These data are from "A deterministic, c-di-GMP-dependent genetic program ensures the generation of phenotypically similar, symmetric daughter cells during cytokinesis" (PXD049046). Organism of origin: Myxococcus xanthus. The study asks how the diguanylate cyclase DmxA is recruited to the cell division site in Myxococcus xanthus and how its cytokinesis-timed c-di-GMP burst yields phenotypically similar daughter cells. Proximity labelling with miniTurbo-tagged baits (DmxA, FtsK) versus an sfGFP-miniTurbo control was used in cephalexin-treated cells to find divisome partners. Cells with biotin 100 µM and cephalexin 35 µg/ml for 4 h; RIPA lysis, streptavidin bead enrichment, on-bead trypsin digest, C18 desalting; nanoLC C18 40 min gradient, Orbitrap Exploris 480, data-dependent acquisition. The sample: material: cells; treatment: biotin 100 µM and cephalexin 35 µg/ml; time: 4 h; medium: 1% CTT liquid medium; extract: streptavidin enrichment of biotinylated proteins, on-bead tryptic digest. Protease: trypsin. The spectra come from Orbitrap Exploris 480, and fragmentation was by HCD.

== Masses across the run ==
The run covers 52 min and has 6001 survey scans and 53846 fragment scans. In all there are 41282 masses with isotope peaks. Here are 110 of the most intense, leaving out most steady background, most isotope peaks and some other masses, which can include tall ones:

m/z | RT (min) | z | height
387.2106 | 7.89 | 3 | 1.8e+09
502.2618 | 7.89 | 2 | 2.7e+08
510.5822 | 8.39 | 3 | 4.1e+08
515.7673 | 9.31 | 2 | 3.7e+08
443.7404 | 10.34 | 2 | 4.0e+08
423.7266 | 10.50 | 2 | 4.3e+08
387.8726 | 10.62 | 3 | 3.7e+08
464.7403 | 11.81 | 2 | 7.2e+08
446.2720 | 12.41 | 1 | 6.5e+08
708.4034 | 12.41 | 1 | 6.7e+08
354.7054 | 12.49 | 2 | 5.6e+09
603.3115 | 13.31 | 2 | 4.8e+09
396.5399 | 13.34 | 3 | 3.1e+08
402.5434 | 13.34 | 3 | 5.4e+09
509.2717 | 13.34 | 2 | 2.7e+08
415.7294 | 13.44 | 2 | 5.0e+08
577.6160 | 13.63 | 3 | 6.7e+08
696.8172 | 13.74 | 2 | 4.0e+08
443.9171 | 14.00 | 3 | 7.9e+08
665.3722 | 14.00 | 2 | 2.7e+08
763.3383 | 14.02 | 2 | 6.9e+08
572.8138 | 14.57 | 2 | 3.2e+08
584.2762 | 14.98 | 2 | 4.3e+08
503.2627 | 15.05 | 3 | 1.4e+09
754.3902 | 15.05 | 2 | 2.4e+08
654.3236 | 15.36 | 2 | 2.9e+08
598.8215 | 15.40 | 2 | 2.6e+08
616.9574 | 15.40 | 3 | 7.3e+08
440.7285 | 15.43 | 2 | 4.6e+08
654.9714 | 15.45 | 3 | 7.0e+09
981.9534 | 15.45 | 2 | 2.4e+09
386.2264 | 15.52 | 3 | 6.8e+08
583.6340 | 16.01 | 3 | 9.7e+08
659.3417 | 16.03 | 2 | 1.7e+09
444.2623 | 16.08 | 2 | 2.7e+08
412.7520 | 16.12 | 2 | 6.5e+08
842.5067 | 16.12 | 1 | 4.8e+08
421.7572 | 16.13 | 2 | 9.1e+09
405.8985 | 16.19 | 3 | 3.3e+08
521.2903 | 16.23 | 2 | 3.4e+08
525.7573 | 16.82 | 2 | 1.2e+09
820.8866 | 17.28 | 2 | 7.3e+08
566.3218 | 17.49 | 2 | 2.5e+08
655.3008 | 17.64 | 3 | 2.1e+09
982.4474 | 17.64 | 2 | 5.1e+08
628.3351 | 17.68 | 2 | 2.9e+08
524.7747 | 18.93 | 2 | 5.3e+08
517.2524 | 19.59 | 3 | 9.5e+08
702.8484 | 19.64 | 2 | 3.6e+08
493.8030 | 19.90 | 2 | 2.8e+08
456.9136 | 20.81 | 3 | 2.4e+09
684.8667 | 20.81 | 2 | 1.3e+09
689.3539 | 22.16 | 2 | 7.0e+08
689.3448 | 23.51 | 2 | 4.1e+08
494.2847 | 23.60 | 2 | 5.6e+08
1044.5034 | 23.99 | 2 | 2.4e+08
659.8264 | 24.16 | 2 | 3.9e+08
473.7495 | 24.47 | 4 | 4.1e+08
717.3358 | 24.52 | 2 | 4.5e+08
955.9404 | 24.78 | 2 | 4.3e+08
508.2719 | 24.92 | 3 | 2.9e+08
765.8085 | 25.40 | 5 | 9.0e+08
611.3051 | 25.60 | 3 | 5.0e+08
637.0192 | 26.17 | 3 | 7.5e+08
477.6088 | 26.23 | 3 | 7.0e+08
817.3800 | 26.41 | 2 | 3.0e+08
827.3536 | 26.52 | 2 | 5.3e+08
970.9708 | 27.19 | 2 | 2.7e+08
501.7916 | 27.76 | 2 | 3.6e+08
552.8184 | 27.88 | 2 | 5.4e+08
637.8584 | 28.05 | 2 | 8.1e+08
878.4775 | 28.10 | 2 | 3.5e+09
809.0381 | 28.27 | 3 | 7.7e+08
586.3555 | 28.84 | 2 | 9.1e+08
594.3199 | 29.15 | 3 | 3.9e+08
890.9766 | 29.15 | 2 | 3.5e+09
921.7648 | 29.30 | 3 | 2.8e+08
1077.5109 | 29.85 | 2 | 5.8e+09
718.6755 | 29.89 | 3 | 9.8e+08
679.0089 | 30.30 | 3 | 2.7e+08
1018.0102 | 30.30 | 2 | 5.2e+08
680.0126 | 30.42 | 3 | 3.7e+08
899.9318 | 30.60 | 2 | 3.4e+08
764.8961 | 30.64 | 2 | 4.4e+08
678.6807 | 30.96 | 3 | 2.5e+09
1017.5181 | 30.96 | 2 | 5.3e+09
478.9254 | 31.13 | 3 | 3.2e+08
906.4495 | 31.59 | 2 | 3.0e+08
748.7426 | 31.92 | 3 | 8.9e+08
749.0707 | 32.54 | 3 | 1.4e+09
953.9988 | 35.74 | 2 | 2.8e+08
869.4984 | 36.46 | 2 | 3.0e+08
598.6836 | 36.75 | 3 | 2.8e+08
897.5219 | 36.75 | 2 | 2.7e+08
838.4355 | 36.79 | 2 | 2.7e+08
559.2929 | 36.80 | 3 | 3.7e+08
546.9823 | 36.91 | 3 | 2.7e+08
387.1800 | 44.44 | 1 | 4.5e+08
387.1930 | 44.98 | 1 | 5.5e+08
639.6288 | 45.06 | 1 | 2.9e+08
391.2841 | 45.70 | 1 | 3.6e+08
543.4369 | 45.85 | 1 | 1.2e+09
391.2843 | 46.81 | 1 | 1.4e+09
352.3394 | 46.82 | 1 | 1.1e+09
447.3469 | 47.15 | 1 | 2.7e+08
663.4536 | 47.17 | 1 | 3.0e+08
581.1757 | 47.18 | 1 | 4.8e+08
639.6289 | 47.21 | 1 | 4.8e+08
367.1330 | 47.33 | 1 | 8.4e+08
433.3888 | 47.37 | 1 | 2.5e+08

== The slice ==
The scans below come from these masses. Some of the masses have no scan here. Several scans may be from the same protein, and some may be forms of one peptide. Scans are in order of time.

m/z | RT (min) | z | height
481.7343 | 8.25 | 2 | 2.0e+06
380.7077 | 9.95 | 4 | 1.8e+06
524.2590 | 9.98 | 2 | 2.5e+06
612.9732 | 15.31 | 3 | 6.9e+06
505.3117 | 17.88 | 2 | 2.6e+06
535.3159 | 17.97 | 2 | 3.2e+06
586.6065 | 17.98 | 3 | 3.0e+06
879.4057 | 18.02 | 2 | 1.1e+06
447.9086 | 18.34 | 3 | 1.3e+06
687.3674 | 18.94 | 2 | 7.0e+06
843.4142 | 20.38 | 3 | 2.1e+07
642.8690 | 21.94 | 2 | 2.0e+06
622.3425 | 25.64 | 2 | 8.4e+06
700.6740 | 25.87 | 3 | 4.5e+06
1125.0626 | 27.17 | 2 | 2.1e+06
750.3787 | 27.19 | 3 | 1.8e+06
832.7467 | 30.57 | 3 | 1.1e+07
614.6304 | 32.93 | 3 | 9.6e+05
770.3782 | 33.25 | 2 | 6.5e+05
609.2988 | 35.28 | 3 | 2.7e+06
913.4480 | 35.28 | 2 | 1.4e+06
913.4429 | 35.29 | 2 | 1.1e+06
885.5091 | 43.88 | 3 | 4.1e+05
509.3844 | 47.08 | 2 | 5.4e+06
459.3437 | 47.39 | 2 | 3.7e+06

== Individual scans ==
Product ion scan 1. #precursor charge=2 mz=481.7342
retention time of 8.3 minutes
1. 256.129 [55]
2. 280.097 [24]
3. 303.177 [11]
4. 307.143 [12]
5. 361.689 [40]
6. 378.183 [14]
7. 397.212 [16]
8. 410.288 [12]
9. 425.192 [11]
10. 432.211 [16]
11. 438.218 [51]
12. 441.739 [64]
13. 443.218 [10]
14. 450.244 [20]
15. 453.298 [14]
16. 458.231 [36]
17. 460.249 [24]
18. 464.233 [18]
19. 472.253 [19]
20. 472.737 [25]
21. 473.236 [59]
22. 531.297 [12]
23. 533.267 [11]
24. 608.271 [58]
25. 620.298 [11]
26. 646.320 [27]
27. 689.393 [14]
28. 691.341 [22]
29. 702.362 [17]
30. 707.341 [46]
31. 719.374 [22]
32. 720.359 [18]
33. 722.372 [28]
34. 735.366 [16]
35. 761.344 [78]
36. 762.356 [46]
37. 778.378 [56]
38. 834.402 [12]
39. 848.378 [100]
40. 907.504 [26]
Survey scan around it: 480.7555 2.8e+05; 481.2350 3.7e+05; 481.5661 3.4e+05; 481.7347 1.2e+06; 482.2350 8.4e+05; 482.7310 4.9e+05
Assignment: SPAVTEAC(+57.02)K, high
Protein: Fumarate hydratase class I (fumB, Q1D7K8)
Fragment assignments: 256.129 -> b3, 307.143 -> y2, 378.183 -> y3, 438.218 -> y8^2, 608.271 -> y5, 707.341 -> y6, 761.344 -> y7-NH3, 778.378 -> y7

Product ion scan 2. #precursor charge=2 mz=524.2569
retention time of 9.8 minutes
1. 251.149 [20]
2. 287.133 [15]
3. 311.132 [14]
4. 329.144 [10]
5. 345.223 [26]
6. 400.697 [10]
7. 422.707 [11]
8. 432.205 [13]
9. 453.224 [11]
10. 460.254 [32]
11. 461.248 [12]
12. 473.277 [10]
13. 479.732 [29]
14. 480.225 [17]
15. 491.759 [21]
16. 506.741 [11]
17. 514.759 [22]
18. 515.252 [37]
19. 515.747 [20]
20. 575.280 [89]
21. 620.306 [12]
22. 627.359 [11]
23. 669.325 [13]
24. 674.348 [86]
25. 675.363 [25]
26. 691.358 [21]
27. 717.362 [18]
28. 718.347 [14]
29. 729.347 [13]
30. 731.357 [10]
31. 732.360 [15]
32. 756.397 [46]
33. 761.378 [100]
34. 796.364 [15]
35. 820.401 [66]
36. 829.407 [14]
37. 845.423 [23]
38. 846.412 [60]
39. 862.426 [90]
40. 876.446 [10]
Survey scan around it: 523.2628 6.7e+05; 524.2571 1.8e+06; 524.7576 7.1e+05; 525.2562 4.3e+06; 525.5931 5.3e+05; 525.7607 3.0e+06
Assignment: ANTSVDDAVR, high
Protein: Uncharacterized protein (MXAN_0816, Q1DE44)
Fragment assignments: 287.133 -> b3, 345.223 -> y3, 422.707 -> y8-H2O^2, 460.254 -> y4, 479.732 -> y9-H2O^2, 480.225 -> y9-NH3^2, 515.252 -> precursor-H2O^2, 515.747 -> precursor-NH3^2, 575.280 -> y5, 674.348 -> y6, 761.378 -> y7, 862.426 -> y8

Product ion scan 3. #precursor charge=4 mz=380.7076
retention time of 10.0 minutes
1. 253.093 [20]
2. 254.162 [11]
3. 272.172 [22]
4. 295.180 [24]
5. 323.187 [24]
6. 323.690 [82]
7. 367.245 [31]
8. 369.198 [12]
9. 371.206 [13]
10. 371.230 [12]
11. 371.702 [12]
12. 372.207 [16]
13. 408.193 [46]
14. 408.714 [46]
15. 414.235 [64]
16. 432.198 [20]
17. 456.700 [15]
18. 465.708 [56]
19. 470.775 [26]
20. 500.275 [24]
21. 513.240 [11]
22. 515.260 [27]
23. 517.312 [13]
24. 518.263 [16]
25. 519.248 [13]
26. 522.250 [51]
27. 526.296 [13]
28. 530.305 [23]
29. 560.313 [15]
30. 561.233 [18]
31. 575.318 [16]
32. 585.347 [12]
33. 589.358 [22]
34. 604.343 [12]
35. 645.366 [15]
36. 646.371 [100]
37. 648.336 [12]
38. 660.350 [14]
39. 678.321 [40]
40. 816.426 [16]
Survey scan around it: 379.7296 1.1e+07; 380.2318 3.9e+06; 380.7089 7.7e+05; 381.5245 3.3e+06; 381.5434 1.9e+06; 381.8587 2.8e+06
Assignment: RPLVGNNVSHANNK, very low
Protein: Large ribosomal subunit protein bL28 (rpmB, A0A4Y6AIZ9), if the peptide is right
Fragment assignments: 254.162 -> b2, 367.245 -> b3, 519.248 -> y10-NH3^2

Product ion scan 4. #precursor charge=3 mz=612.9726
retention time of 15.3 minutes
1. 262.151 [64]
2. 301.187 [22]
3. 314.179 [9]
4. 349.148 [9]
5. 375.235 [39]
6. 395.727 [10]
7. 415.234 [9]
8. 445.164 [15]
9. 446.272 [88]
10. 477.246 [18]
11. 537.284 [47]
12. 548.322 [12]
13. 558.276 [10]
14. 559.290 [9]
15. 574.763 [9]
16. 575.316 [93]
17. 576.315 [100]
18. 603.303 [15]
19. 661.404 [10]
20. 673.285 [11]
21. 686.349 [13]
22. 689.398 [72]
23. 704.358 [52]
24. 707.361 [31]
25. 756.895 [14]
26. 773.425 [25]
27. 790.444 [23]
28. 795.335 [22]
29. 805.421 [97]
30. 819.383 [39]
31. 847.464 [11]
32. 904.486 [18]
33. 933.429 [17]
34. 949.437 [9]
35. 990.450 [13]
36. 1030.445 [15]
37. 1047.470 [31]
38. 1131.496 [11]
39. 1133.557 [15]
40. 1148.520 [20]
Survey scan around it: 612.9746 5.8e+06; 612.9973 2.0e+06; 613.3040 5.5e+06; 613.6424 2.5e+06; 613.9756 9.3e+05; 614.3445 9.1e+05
Assignment: KGQYVITGGNDEEAISR, high
Protein: Fumarate hydratase class I (fumB, Q1D7K8)
Fragment assignments: 262.151 -> y2, 314.179 -> b3, 349.148 -> internal GQY, 375.235 -> y3, 395.727 -> b7^2, 415.234 -> b8-H2O^2, 446.272 -> y4, 477.246 -> b4, 548.322 -> a5, 558.276 -> b11-H2O^2, 559.290 -> b5-NH3, 574.763 -> y11^2, 575.316 -> y5, 576.315 -> b5, 661.404 -> a6, 686.349 -> y6-H2O, 689.398 -> b6, 704.358 -> y6, 773.425 -> b7-NH3, 790.444 -> b7, 819.383 -> y7, 847.464 -> b8, 904.486 -> b9, 933.429 -> y8, 990.450 -> y9, 1030.445 -> y10-NH3, 1047.470 -> y10, 1131.496 -> y11-NH3, 1133.557 -> b11, 1148.520 -> y11

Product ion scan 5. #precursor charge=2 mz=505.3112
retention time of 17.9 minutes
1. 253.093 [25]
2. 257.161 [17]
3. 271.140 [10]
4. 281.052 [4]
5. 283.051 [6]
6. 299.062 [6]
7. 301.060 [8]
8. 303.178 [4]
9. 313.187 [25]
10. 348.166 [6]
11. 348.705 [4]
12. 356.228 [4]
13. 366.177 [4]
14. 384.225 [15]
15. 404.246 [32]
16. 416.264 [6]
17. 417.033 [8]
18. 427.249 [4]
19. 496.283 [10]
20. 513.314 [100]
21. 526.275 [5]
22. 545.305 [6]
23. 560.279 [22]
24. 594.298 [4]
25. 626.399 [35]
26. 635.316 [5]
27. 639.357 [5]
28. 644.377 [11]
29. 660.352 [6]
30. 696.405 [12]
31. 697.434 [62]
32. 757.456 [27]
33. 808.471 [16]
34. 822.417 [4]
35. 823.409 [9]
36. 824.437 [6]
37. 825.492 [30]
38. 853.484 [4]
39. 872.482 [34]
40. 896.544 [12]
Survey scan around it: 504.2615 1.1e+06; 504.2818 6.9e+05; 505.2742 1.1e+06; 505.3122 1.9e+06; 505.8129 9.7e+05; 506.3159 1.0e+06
Assignment: LAQALPLQR, high
Protein: Oxidoreductase, short chain dehydrogenase/reductase family (MXAN_5838, Q1D048)
Fragment assignments: 257.161 -> y4^2, 271.140 -> internal AQA, 303.178 -> y2, 313.187 -> b3, 356.228 -> a4, 384.225 -> b4, 416.264 -> y3, 496.283 -> y4-NH3, 513.314 -> y4, 626.399 -> y5, 697.434 -> y6, 808.471 -> y7-NH3, 825.492 -> y7
Further peaks fit a co-eluting peptide: HDLVEQLR, charge 2, m/z 505.28; its peaks: 253.093 -> b2, 366.177 -> b3, 545.305 -> y4, 644.377 -> y5, 757.456 -> y6, 872.482 -> y7

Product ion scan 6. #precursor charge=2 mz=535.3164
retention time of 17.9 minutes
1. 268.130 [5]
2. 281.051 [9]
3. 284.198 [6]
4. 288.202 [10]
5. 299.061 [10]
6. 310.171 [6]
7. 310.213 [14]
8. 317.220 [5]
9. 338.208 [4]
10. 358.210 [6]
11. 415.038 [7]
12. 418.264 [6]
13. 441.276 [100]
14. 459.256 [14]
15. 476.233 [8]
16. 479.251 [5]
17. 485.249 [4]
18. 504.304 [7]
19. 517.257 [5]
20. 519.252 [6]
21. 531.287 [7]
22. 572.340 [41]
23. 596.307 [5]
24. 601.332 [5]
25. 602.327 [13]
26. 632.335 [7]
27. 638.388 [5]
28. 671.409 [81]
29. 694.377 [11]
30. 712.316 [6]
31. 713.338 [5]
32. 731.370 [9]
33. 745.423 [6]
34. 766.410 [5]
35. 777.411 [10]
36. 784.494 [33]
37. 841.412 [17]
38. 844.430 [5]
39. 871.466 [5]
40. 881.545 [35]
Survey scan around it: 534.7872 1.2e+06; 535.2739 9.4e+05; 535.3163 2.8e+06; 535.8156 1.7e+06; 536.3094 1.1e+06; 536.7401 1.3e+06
Assignment: TSPLVLTNPK, high
Protein: Endoribonuclease L-PSP family protein (MXAN_1692, Q1DBM9)
Fragment assignments: 268.130 -> b3-H2O, 310.213 -> internal PLV, 358.210 -> y3, 441.276 -> y8^2, 459.256 -> y4, 572.340 -> y5, 638.388 -> internal PLVLTN, 671.409 -> y6, 784.494 -> y7, 881.545 -> y8
Further peaks fit a co-eluting peptide: VQM(+15.99)FETGIK, charge 2, m/z 534.77; its peaks: 317.220 -> y3, 418.264 -> y4, 694.377 -> y6, 841.412 -> y7

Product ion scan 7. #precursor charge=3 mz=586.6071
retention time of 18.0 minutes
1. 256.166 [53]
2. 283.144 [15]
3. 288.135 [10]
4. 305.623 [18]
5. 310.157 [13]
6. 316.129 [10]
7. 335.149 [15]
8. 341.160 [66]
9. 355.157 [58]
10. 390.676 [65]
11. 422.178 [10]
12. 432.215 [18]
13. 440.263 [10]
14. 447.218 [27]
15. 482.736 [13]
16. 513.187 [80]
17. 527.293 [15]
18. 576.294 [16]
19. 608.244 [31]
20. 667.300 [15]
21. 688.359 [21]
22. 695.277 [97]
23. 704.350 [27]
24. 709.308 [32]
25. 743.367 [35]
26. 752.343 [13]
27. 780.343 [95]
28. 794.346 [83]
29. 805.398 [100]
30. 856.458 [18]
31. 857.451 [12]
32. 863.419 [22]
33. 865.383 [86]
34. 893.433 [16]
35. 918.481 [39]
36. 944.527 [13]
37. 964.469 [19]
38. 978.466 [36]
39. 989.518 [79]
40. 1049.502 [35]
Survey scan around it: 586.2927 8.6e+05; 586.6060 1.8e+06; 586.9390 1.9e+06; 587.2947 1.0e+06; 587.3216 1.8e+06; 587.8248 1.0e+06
Assignment: HGASC(+57.02)PVAIAVSC(+57.02)SADR, high
Protein: Fumarate hydratase class I (fumB, Q1D7K8)
Fragment assignments: 256.166 -> internal AIA, 305.623 -> b6^2, 335.149 -> b4-H2O, 355.157 -> b7^2, 390.676 -> b8^2, 447.218 -> b9^2, 482.736 -> b10^2, 513.187 -> b5, 608.244 -> y5, 695.277 -> y6, 709.308 -> b7, 780.343 -> b8, 794.346 -> y7, 865.383 -> y8, 893.433 -> b9, 964.469 -> b10, 978.466 -> y9, 1049.502 -> y10

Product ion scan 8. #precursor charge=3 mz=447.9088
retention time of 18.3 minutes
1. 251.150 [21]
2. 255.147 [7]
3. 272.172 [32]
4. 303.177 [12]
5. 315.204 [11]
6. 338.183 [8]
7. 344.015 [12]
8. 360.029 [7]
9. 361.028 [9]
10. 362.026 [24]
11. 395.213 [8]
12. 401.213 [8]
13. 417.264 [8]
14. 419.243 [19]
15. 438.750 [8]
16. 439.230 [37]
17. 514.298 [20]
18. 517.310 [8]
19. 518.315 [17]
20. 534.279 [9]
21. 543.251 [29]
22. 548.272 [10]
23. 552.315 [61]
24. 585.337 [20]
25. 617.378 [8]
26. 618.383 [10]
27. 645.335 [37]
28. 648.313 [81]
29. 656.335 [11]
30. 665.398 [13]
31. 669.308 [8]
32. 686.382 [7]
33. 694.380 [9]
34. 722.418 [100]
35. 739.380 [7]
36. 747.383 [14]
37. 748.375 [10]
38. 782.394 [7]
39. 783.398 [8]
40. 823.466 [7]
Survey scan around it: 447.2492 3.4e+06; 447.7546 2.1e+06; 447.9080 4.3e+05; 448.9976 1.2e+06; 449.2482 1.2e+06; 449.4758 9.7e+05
Assignment: VRDGDLTALEPR, high
Protein: Uncharacterized protein (MXAN_0816, Q1DE44)
Fragment assignments: 255.147 -> y2-NH3, 272.172 -> y2, 401.213 -> y3, 514.298 -> y4, 543.251 -> b5, 585.337 -> y5, 656.335 -> b6, 686.382 -> y6

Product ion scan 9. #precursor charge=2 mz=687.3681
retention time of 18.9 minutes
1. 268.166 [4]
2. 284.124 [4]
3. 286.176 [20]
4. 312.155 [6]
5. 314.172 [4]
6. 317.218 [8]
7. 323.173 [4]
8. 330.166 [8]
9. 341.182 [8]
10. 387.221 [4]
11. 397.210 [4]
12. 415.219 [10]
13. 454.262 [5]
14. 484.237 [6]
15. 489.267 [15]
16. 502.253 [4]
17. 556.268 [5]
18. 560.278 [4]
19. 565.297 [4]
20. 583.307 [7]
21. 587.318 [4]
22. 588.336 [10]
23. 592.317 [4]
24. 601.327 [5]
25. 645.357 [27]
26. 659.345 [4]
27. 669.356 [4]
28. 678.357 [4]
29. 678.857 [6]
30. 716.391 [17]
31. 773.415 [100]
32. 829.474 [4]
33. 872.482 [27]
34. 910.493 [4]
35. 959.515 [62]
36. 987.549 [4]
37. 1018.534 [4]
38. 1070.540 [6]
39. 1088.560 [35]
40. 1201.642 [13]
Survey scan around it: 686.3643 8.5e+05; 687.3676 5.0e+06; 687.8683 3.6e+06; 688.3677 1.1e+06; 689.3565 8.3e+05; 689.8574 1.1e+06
Assignment: TALESVGAGVGDVAK, high
Protein: Endoribonuclease L-PSP family protein (MXAN_1692, Q1DBM9)
Fragment assignments: 268.166 -> b3-H2O, 286.176 -> b3, 312.155 -> internal LES-H2O, 314.172 -> internal ALE, 317.218 -> y3, 330.166 -> internal LES, 387.221 -> a4, 397.210 -> b4-H2O, 415.219 -> b4, 484.237 -> b5-H2O, 489.267 -> y5, 502.253 -> b5, 583.307 -> b6-H2O, 588.336 -> y6, 592.317 -> y13-H2O^2, 645.357 -> y7, 678.357 -> precursor-H2O^2, 678.857 -> precursor-NH3^2, 716.391 -> y8, 773.415 -> y9, 872.482 -> y10, 959.515 -> y11, 1070.540 -> y12-H2O, 1088.560 -> y12, 1201.642 -> y13

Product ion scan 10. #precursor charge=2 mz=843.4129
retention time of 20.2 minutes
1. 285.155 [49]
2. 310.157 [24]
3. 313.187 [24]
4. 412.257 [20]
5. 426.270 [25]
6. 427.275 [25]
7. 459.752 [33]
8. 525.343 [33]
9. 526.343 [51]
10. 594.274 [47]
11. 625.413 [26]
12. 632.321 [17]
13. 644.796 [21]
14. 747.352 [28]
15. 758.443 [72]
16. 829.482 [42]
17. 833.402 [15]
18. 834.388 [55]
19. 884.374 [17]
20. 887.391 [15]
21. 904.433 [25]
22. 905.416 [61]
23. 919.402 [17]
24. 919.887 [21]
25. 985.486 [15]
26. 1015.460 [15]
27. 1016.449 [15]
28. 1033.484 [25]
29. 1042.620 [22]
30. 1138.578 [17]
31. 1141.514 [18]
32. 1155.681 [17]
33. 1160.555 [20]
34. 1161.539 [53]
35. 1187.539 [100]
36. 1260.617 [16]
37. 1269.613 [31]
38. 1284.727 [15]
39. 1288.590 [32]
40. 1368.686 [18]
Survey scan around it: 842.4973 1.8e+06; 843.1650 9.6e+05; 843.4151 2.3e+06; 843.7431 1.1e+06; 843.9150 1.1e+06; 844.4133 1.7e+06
Assignment: VNAITPGPIDDTEGMR, low
Protein: Oxidoreductase, short chain dehydrogenase/reductase family (MXAN_5838, Q1D048), if the peptide is right
Fragment assignments: 285.155 -> b3, 594.274 -> y11^2, 644.796 -> y12^2, 1015.460 -> y9-H2O, 1016.449 -> y9-NH3, 1187.539 -> y11, 1288.590 -> y12
Further peaks fit a co-eluting peptide: VKPGNPLDTDTMVGAQASNDQLEK, charge 3, m/z 843.41; its peaks: 833.402 -> y7, 904.433 -> y8, 1138.578 -> b11, 1160.555 -> y11, 1269.613 -> b12, 1368.686 -> b13

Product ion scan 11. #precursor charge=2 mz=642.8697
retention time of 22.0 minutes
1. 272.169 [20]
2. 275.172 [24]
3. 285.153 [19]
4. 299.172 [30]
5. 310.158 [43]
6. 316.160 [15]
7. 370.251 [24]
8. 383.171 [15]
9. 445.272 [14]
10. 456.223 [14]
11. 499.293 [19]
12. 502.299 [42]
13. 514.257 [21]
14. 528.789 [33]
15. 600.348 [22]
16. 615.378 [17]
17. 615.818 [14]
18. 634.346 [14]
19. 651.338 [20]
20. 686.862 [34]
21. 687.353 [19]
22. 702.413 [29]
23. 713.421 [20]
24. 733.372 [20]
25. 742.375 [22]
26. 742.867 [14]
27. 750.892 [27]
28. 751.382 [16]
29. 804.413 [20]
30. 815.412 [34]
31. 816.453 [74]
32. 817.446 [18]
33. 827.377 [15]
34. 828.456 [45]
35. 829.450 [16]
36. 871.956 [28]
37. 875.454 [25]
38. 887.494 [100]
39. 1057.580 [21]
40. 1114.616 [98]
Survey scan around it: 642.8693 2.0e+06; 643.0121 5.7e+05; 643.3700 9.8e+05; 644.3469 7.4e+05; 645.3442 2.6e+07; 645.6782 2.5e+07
Assignment: AVGGLANSIGGIAGK, high
Protein: Uncharacterized protein (HNV28_11285, A0A7Y4IGV3)
Fragment assignments: 275.172 -> y3, 285.153 -> b4, 299.172 -> internal LAN, 445.272 -> y5, 502.299 -> y6, 615.378 -> y7, 634.346 -> precursor-NH3^2, 702.413 -> y8, 816.453 -> y9, 887.494 -> y10, 1057.580 -> y12, 1114.616 -> y13

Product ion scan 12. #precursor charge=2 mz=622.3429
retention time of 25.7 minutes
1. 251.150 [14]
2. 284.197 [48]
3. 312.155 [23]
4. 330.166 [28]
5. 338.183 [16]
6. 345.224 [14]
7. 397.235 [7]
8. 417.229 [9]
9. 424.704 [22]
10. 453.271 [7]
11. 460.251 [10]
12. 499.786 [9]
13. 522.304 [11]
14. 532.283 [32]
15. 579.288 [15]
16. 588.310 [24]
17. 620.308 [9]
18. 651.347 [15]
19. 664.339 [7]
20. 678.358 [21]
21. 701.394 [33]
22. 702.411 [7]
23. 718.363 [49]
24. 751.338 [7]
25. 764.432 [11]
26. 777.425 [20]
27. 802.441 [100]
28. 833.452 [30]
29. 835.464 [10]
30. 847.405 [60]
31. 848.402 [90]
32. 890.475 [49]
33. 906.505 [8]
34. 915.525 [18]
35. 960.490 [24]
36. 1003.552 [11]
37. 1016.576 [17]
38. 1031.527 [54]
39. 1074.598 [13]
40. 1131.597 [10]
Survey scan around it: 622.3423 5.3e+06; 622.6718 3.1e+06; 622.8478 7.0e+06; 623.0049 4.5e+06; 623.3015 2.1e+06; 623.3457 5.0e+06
Assignment: VLAIEWGGSGVR, fairly high
Protein: Oxidoreductase, short chain dehydrogenase/reductase family (MXAN_5838, Q1D048)
Fragment assignments: 284.197 -> b3, 532.283 -> y6, 718.363 -> y7, 847.405 -> y8, 960.490 -> y9, 1031.527 -> y10
Further peaks fit a co-eluting peptide: LDTITLQDLGR, charge 2, m/z 622.85; its peaks: 330.166 -> b3, 345.224 -> y3, 460.251 -> y4, 588.310 -> y5, 701.394 -> y6, 802.441 -> y7, 915.525 -> y8, 1016.576 -> y9, 1131.597 -> y10

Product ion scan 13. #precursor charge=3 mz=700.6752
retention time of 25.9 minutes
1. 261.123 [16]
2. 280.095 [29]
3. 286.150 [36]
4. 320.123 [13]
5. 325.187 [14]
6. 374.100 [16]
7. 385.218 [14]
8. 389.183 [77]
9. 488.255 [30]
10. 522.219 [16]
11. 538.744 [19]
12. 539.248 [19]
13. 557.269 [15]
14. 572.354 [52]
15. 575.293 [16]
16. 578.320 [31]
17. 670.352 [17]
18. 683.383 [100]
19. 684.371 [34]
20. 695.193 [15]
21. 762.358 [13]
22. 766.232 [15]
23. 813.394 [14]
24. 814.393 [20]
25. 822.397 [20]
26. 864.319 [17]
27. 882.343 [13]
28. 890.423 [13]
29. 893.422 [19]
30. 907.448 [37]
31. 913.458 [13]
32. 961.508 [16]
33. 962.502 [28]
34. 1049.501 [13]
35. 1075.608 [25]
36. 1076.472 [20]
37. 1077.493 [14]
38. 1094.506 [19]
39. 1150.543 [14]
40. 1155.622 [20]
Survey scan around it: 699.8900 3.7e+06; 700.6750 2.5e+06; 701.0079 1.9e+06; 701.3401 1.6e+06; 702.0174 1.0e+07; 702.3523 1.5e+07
Assignment: no confident match

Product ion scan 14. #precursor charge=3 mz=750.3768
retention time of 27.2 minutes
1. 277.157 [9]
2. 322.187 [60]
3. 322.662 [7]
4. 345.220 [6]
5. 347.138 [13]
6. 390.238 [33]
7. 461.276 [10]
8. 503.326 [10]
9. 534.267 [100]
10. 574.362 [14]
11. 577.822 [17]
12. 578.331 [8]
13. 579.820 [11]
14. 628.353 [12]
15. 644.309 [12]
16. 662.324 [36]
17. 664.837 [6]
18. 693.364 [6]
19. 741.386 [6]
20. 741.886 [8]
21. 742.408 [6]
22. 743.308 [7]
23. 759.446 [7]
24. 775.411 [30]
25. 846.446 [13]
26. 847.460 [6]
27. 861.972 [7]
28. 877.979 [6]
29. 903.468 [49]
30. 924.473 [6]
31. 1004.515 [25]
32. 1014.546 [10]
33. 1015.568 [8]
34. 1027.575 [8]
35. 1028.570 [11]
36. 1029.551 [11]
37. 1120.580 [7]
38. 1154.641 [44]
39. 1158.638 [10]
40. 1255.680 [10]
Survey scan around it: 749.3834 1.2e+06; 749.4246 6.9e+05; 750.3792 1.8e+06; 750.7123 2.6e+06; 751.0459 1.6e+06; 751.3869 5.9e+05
Assignment: LIYLAGQGGENETGALQPDFR, high
Protein: Endoribonuclease L-PSP family protein (MXAN_1692, Q1DBM9)
Fragment assignments: 277.157 -> internal IY, 322.187 -> y2, 322.662 -> y5-H2O^2, 390.238 -> b3, 461.276 -> internal IYLA, 503.326 -> b4, 534.267 -> y4, 574.362 -> b5, 644.309 -> y5-H2O, 662.324 -> y5, 742.408 -> b7-NH3, 759.446 -> b7, 775.411 -> y6, 846.446 -> y7, 903.468 -> y8, 1004.515 -> y9

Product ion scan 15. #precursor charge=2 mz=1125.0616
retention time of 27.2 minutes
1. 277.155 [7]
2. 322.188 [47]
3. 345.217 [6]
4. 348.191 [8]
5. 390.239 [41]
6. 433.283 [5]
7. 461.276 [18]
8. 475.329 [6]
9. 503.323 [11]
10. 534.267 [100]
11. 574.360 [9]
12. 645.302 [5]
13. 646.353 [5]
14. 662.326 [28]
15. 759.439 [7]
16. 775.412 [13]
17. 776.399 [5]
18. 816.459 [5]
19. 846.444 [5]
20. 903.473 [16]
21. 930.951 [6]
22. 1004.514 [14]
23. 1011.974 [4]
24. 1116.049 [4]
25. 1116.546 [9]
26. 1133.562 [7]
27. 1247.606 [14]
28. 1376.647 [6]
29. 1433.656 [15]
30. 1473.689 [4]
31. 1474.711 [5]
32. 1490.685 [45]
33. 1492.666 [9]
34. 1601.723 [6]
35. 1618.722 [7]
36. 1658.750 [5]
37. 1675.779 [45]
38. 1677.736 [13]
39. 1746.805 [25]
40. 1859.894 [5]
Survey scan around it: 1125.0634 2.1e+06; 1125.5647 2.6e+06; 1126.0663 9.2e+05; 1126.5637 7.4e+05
The same neutral mass as scan 14, at another charge and at about the same time. The peaks in common include that scan's b7, y2, y4, y5, y6, y7, y8 and y9.
Assignment: LIYLAGQGGENETGALQPDFR, high
Protein: Endoribonuclease L-PSP family protein (MXAN_1692, Q1DBM9)
Fragment assignments: 277.155 -> internal IY, 322.188 -> y2, 348.191 -> internal YLA, 390.239 -> b3, 461.276 -> internal IYLA, 475.329 -> a4, 503.323 -> b4, 534.267 -> y4, 574.360 -> b5, 645.302 -> y5-NH3, 662.326 -> y5, 759.439 -> b7, 775.412 -> y6, 816.459 -> b8, 846.444 -> y7, 903.473 -> y8, 1004.514 -> y9, 1011.974 -> y19^2, 1116.049 -> precursor-H2O^2, 1116.546 -> precursor-H2O^2 iso1, 1133.562 -> y10, 1247.606 -> y11, 1376.647 -> y12, 1433.656 -> y13, 1474.711 -> b15, 1490.685 -> y14, 1601.723 -> y15-NH3, 1618.722 -> y15, 1658.750 -> y16-NH3, 1675.779 -> y16, 1746.805 -> y17, 1859.894 -> y18

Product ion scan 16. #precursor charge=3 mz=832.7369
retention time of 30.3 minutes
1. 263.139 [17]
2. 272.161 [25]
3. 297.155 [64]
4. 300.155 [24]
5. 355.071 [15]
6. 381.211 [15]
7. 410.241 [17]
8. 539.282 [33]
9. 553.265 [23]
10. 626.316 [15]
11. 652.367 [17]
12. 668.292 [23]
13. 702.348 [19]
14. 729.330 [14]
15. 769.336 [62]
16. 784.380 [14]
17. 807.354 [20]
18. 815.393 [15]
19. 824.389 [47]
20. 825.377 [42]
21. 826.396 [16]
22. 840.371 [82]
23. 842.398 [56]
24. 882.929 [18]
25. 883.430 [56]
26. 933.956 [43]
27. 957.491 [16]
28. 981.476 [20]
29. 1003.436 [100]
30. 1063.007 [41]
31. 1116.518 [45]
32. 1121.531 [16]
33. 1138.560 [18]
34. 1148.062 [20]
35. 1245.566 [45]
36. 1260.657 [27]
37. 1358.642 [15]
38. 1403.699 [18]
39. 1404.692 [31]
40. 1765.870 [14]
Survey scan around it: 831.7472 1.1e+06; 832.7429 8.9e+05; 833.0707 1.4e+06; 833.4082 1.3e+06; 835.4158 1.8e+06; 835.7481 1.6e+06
Assignment: EVNTGNNLPAQIELYATDGDAYK, high
Protein: Fumarate hydratase class I (fumB, Q1D7K8)
Fragment assignments: 297.155 -> internal PAQ, 381.211 -> y3, 410.241 -> internal LPAQ, 539.282 -> internal PAQIE, 553.265 -> y5, 652.367 -> internal PAQIEL, 668.292 -> y6, 729.330 -> b7, 769.336 -> y7, 824.389 -> b8-H2O, 825.377 -> b8-NH3, 840.371 -> y8, 842.398 -> b8, 1003.436 -> y9, 1116.518 -> y10, 1121.531 -> b11-NH3, 1138.560 -> b11, 1245.566 -> y11, 1358.642 -> y12

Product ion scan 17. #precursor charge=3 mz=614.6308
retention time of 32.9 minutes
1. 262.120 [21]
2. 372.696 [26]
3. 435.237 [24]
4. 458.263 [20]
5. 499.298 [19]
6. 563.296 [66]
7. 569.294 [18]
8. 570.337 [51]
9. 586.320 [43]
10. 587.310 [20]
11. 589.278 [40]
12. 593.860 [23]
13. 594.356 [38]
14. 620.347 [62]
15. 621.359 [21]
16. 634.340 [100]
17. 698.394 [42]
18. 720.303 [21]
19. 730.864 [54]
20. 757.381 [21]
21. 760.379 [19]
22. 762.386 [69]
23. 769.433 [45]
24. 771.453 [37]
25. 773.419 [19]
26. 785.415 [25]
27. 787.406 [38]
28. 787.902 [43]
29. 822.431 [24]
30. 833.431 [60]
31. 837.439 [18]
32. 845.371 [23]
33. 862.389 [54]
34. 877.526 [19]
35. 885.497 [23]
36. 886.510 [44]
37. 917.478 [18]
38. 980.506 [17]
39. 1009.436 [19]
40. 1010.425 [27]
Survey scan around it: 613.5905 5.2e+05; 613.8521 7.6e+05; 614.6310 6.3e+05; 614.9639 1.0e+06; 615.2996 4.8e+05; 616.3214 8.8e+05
Assignment: FNAQQMAAFAQAQLM(+15.99)R, high
Protein: Uncharacterized protein (HNV28_11285, A0A7Y4IGV3)
Fragment assignments: 262.120 -> b2, 435.237 -> y3, 499.298 -> y4-CH4SO, 563.296 -> y4, 570.337 -> y5-CH4SO, 589.278 -> b5, 634.340 -> y5, 698.394 -> y6-CH4SO, 720.303 -> b6, 762.386 -> y6, 769.433 -> y7-CH4SO, 833.431 -> y7, 845.371 -> b8-NH3, 862.389 -> b8, 980.506 -> y8, 1009.436 -> b9

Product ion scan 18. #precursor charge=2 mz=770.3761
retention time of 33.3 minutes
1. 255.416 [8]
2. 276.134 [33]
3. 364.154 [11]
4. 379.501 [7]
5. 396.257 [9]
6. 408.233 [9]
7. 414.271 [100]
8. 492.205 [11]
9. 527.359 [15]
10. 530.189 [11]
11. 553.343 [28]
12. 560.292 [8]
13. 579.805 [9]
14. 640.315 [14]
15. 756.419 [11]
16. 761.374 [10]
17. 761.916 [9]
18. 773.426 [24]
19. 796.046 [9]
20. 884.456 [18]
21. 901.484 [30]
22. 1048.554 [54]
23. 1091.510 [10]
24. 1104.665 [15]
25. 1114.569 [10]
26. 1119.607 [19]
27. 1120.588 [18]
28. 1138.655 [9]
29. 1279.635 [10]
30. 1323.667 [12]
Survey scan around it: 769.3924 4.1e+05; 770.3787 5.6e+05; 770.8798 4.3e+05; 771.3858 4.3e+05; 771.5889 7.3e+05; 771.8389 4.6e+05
Assignment: TDFQFQDMLPLGK, high
Protein: Fumarate hydratase class I (fumB, Q1D7K8)
Fragment assignments: 276.134 -> internal FQ, 364.154 -> b3, 414.271 -> y4, 492.205 -> b4, 527.359 -> y5, 579.805 -> y10-H2O^2, 761.374 -> precursor-H2O^2, 773.426 -> y7, 884.456 -> y8-NH3, 901.484 -> y8, 1048.554 -> y9, 1323.667 -> y11

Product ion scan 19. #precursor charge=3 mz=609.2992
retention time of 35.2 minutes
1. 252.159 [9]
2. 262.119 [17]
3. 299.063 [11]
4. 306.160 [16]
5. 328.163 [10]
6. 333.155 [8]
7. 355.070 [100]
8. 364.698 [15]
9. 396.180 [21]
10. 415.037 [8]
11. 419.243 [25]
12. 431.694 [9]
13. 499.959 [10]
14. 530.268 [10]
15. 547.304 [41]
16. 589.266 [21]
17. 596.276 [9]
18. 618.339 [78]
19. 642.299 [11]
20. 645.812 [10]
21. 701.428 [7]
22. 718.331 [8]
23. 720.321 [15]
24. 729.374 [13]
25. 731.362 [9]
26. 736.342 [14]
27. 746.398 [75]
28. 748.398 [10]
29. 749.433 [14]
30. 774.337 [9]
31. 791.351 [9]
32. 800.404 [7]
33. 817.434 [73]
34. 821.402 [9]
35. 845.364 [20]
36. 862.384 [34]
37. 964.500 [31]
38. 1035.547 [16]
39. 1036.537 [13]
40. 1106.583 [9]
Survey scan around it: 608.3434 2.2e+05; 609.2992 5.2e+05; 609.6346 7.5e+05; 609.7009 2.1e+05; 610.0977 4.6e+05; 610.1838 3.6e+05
Compared with scan 17, this peptide measures about 15.99 Da lighter. Recurring here: scan 17's b2, b5 and b8. Moved by the same mass: scan 17's y3 to 419.243, y4 to 547.304, y5 to 618.339, y6 to 746.398, y7 to 817.434.
Assignment: FNAQQMAAFAQAQLMR, high
Protein: Uncharacterized protein (HNV28_11285, A0A7Y4IGV3)
Fragment assignments: 262.119 -> b2, 306.160 -> y2, 328.163 -> internal AQQ, 333.155 -> b3, 419.243 -> y3, 530.268 -> y4-NH3, 547.304 -> y4, 589.266 -> b5, 618.339 -> y5, 720.321 -> b6, 729.374 -> y6-NH3, 746.398 -> y6, 774.337 -> b7-NH3, 791.351 -> b7, 800.404 -> y7-NH3, 817.434 -> y7, 845.364 -> b8-NH3, 862.384 -> b8, 964.500 -> y8, 1035.547 -> y9, 1106.583 -> y10

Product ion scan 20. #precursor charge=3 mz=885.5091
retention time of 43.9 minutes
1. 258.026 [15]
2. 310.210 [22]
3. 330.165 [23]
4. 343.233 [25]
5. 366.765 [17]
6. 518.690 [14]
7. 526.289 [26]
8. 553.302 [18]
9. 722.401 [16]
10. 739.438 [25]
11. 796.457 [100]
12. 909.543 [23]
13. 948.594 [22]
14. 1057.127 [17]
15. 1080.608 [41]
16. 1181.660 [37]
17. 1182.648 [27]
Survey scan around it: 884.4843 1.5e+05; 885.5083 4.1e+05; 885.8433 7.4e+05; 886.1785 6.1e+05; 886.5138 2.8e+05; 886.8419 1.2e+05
Assignment: TVEPVPVLLAGVLNATGNIGPAEVVPK, fairly high
Protein: 2-hydroxychromene-2-carboxylate isomerase (BHS09_29420, A0AAE6KUT3)
Fragment assignments: 330.165 -> b3, 343.233 -> y3, 526.289 -> b5, 722.401 -> b7, 739.438 -> y7, 796.457 -> y8, 909.543 -> y9, 948.594 -> b9, 1080.608 -> y11, 1181.660 -> y12

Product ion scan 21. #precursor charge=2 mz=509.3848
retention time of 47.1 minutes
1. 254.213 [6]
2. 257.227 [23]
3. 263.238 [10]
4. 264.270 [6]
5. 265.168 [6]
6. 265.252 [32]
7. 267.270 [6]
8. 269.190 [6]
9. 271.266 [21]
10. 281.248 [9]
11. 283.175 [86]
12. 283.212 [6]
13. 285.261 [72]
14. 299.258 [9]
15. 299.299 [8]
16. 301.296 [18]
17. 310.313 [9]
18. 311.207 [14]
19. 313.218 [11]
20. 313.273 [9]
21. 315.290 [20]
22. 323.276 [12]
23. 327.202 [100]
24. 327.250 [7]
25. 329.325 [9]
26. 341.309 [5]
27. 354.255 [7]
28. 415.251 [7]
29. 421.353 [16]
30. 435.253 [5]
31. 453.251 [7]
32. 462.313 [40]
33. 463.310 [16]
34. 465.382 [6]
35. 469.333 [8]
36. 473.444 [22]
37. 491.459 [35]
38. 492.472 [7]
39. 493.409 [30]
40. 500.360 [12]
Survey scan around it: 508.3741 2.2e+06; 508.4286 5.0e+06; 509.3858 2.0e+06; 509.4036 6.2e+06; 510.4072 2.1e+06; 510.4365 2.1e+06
Assignment: unidentified

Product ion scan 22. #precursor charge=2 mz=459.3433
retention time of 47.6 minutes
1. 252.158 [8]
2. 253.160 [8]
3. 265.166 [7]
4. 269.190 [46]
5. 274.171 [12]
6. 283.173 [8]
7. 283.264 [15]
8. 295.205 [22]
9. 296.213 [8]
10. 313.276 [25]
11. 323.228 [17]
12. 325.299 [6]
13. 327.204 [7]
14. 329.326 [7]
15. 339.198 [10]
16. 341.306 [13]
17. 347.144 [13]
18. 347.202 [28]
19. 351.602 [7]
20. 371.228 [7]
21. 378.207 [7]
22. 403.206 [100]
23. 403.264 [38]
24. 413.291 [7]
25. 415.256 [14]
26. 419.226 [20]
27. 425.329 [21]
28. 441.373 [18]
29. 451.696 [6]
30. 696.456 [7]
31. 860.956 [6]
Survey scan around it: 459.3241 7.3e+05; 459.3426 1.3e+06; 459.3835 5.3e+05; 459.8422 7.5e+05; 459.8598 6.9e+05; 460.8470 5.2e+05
Assignment: unassigned

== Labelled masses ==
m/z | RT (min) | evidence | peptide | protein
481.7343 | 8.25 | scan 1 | SPAVTEAC(+57.02)K | fumB
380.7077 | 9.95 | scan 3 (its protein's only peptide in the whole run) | RPLVGNNVSHANNK (only a guess) | rpmB, if the peptide is right (rests on one peptide)
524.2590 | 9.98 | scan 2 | ANTSVDDAVR | Uncharacterized protein (Q1DE44)
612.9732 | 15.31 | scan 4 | KGQYVITGGNDEEAISR | fumB
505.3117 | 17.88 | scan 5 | LAQALPLQR | Oxidoreductase, short chain dehydrogenase/reductase family (Q1D048)
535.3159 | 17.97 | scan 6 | TSPLVLTNPK | Endoribonuclease L-PSP family protein (Q1DBM9)
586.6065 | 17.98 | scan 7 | HGASC(+57.02)PVAIAVSC(+57.02)SADR | fumB
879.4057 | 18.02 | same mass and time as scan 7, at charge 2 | HGASC(+57.02)PVAIAVSC(+57.02)SADR | fumB
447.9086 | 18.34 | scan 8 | VRDGDLTALEPR | Uncharacterized protein (Q1DE44)
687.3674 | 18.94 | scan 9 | TALESVGAGVGDVAK | Endoribonuclease L-PSP family protein (Q1DBM9)
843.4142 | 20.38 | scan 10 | VNAITPGPIDDTEGMR (uncertain) | Oxidoreductase, short chain dehydrogenase/reductase family (Q1D048), if the peptide is right
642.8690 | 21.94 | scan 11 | AVGGLANSIGGIAGK | Uncharacterized protein (A0A7Y4IGV3)
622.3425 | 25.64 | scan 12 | VLAIEWGGSGVR | Oxidoreductase, short chain dehydrogenase/reductase family (Q1D048)
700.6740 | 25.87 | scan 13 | unknown | -
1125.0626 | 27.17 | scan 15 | LIYLAGQGGENETGALQPDFR | Endoribonuclease L-PSP family protein (Q1DBM9)
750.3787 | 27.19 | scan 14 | LIYLAGQGGENETGALQPDFR | Endoribonuclease L-PSP family protein (Q1DBM9)
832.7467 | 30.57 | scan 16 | EVNTGNNLPAQIELYATDGDAYK | fumB
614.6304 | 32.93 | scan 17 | FNAQQMAAFAQAQLM(+15.99)R | Uncharacterized protein (A0A7Y4IGV3)
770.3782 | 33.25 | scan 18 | TDFQFQDMLPLGK | fumB
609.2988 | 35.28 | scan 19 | FNAQQMAAFAQAQLMR | Uncharacterized protein (A0A7Y4IGV3)
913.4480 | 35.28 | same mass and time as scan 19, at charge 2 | FNAQQMAAFAQAQLMR | Uncharacterized protein (A0A7Y4IGV3)
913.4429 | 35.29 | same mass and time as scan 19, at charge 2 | FNAQQMAAFAQAQLMR | Uncharacterized protein (A0A7Y4IGV3)
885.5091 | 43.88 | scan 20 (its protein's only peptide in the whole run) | TVEPVPVLLAGVLNATGNIGPAEVVPK | 2-hydroxychromene-2-carboxylate isomerase (A0AAE6KUT3) (rests on one peptide)
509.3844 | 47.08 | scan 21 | unknown | -
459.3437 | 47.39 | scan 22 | unknown | -

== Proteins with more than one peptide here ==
- Scans 1, 4, 7, 16 and 18: 5 peptides of Fumarate hydratase class I (fumB, Q1D7K8). These scans cover residues 26-38, 139-155, 179-201, 328-344 and 489-497 of its 569 residues.
- Scans 2 and 8: 2 peptides of Uncharacterized protein (MXAN_0816, Q1DE44). These scans cover residues 391-402 and 574-583 of its 796 residues.
- Scans 5 and 12: 2 peptides of Oxidoreductase, short chain dehydrogenase/reductase family (MXAN_5838, Q1D048). These scans cover residues 173-184 and 212-220 of its 267 residues. Scan 10 may belong here too.
- Scans 6, 9, 14 and 15: 3 peptides of Endoribonuclease L-PSP family protein (MXAN_1692, Q1DBM9). These scans cover residues 10-19, 41-61 and 73-87 of its 144 residues.
- Scans 11, 17 and 19: 2 peptides of Uncharacterized protein (HNV28_11285, A0A7Y4IGV3). These scans cover residues 57-71 and 171-186 of its 188 residues.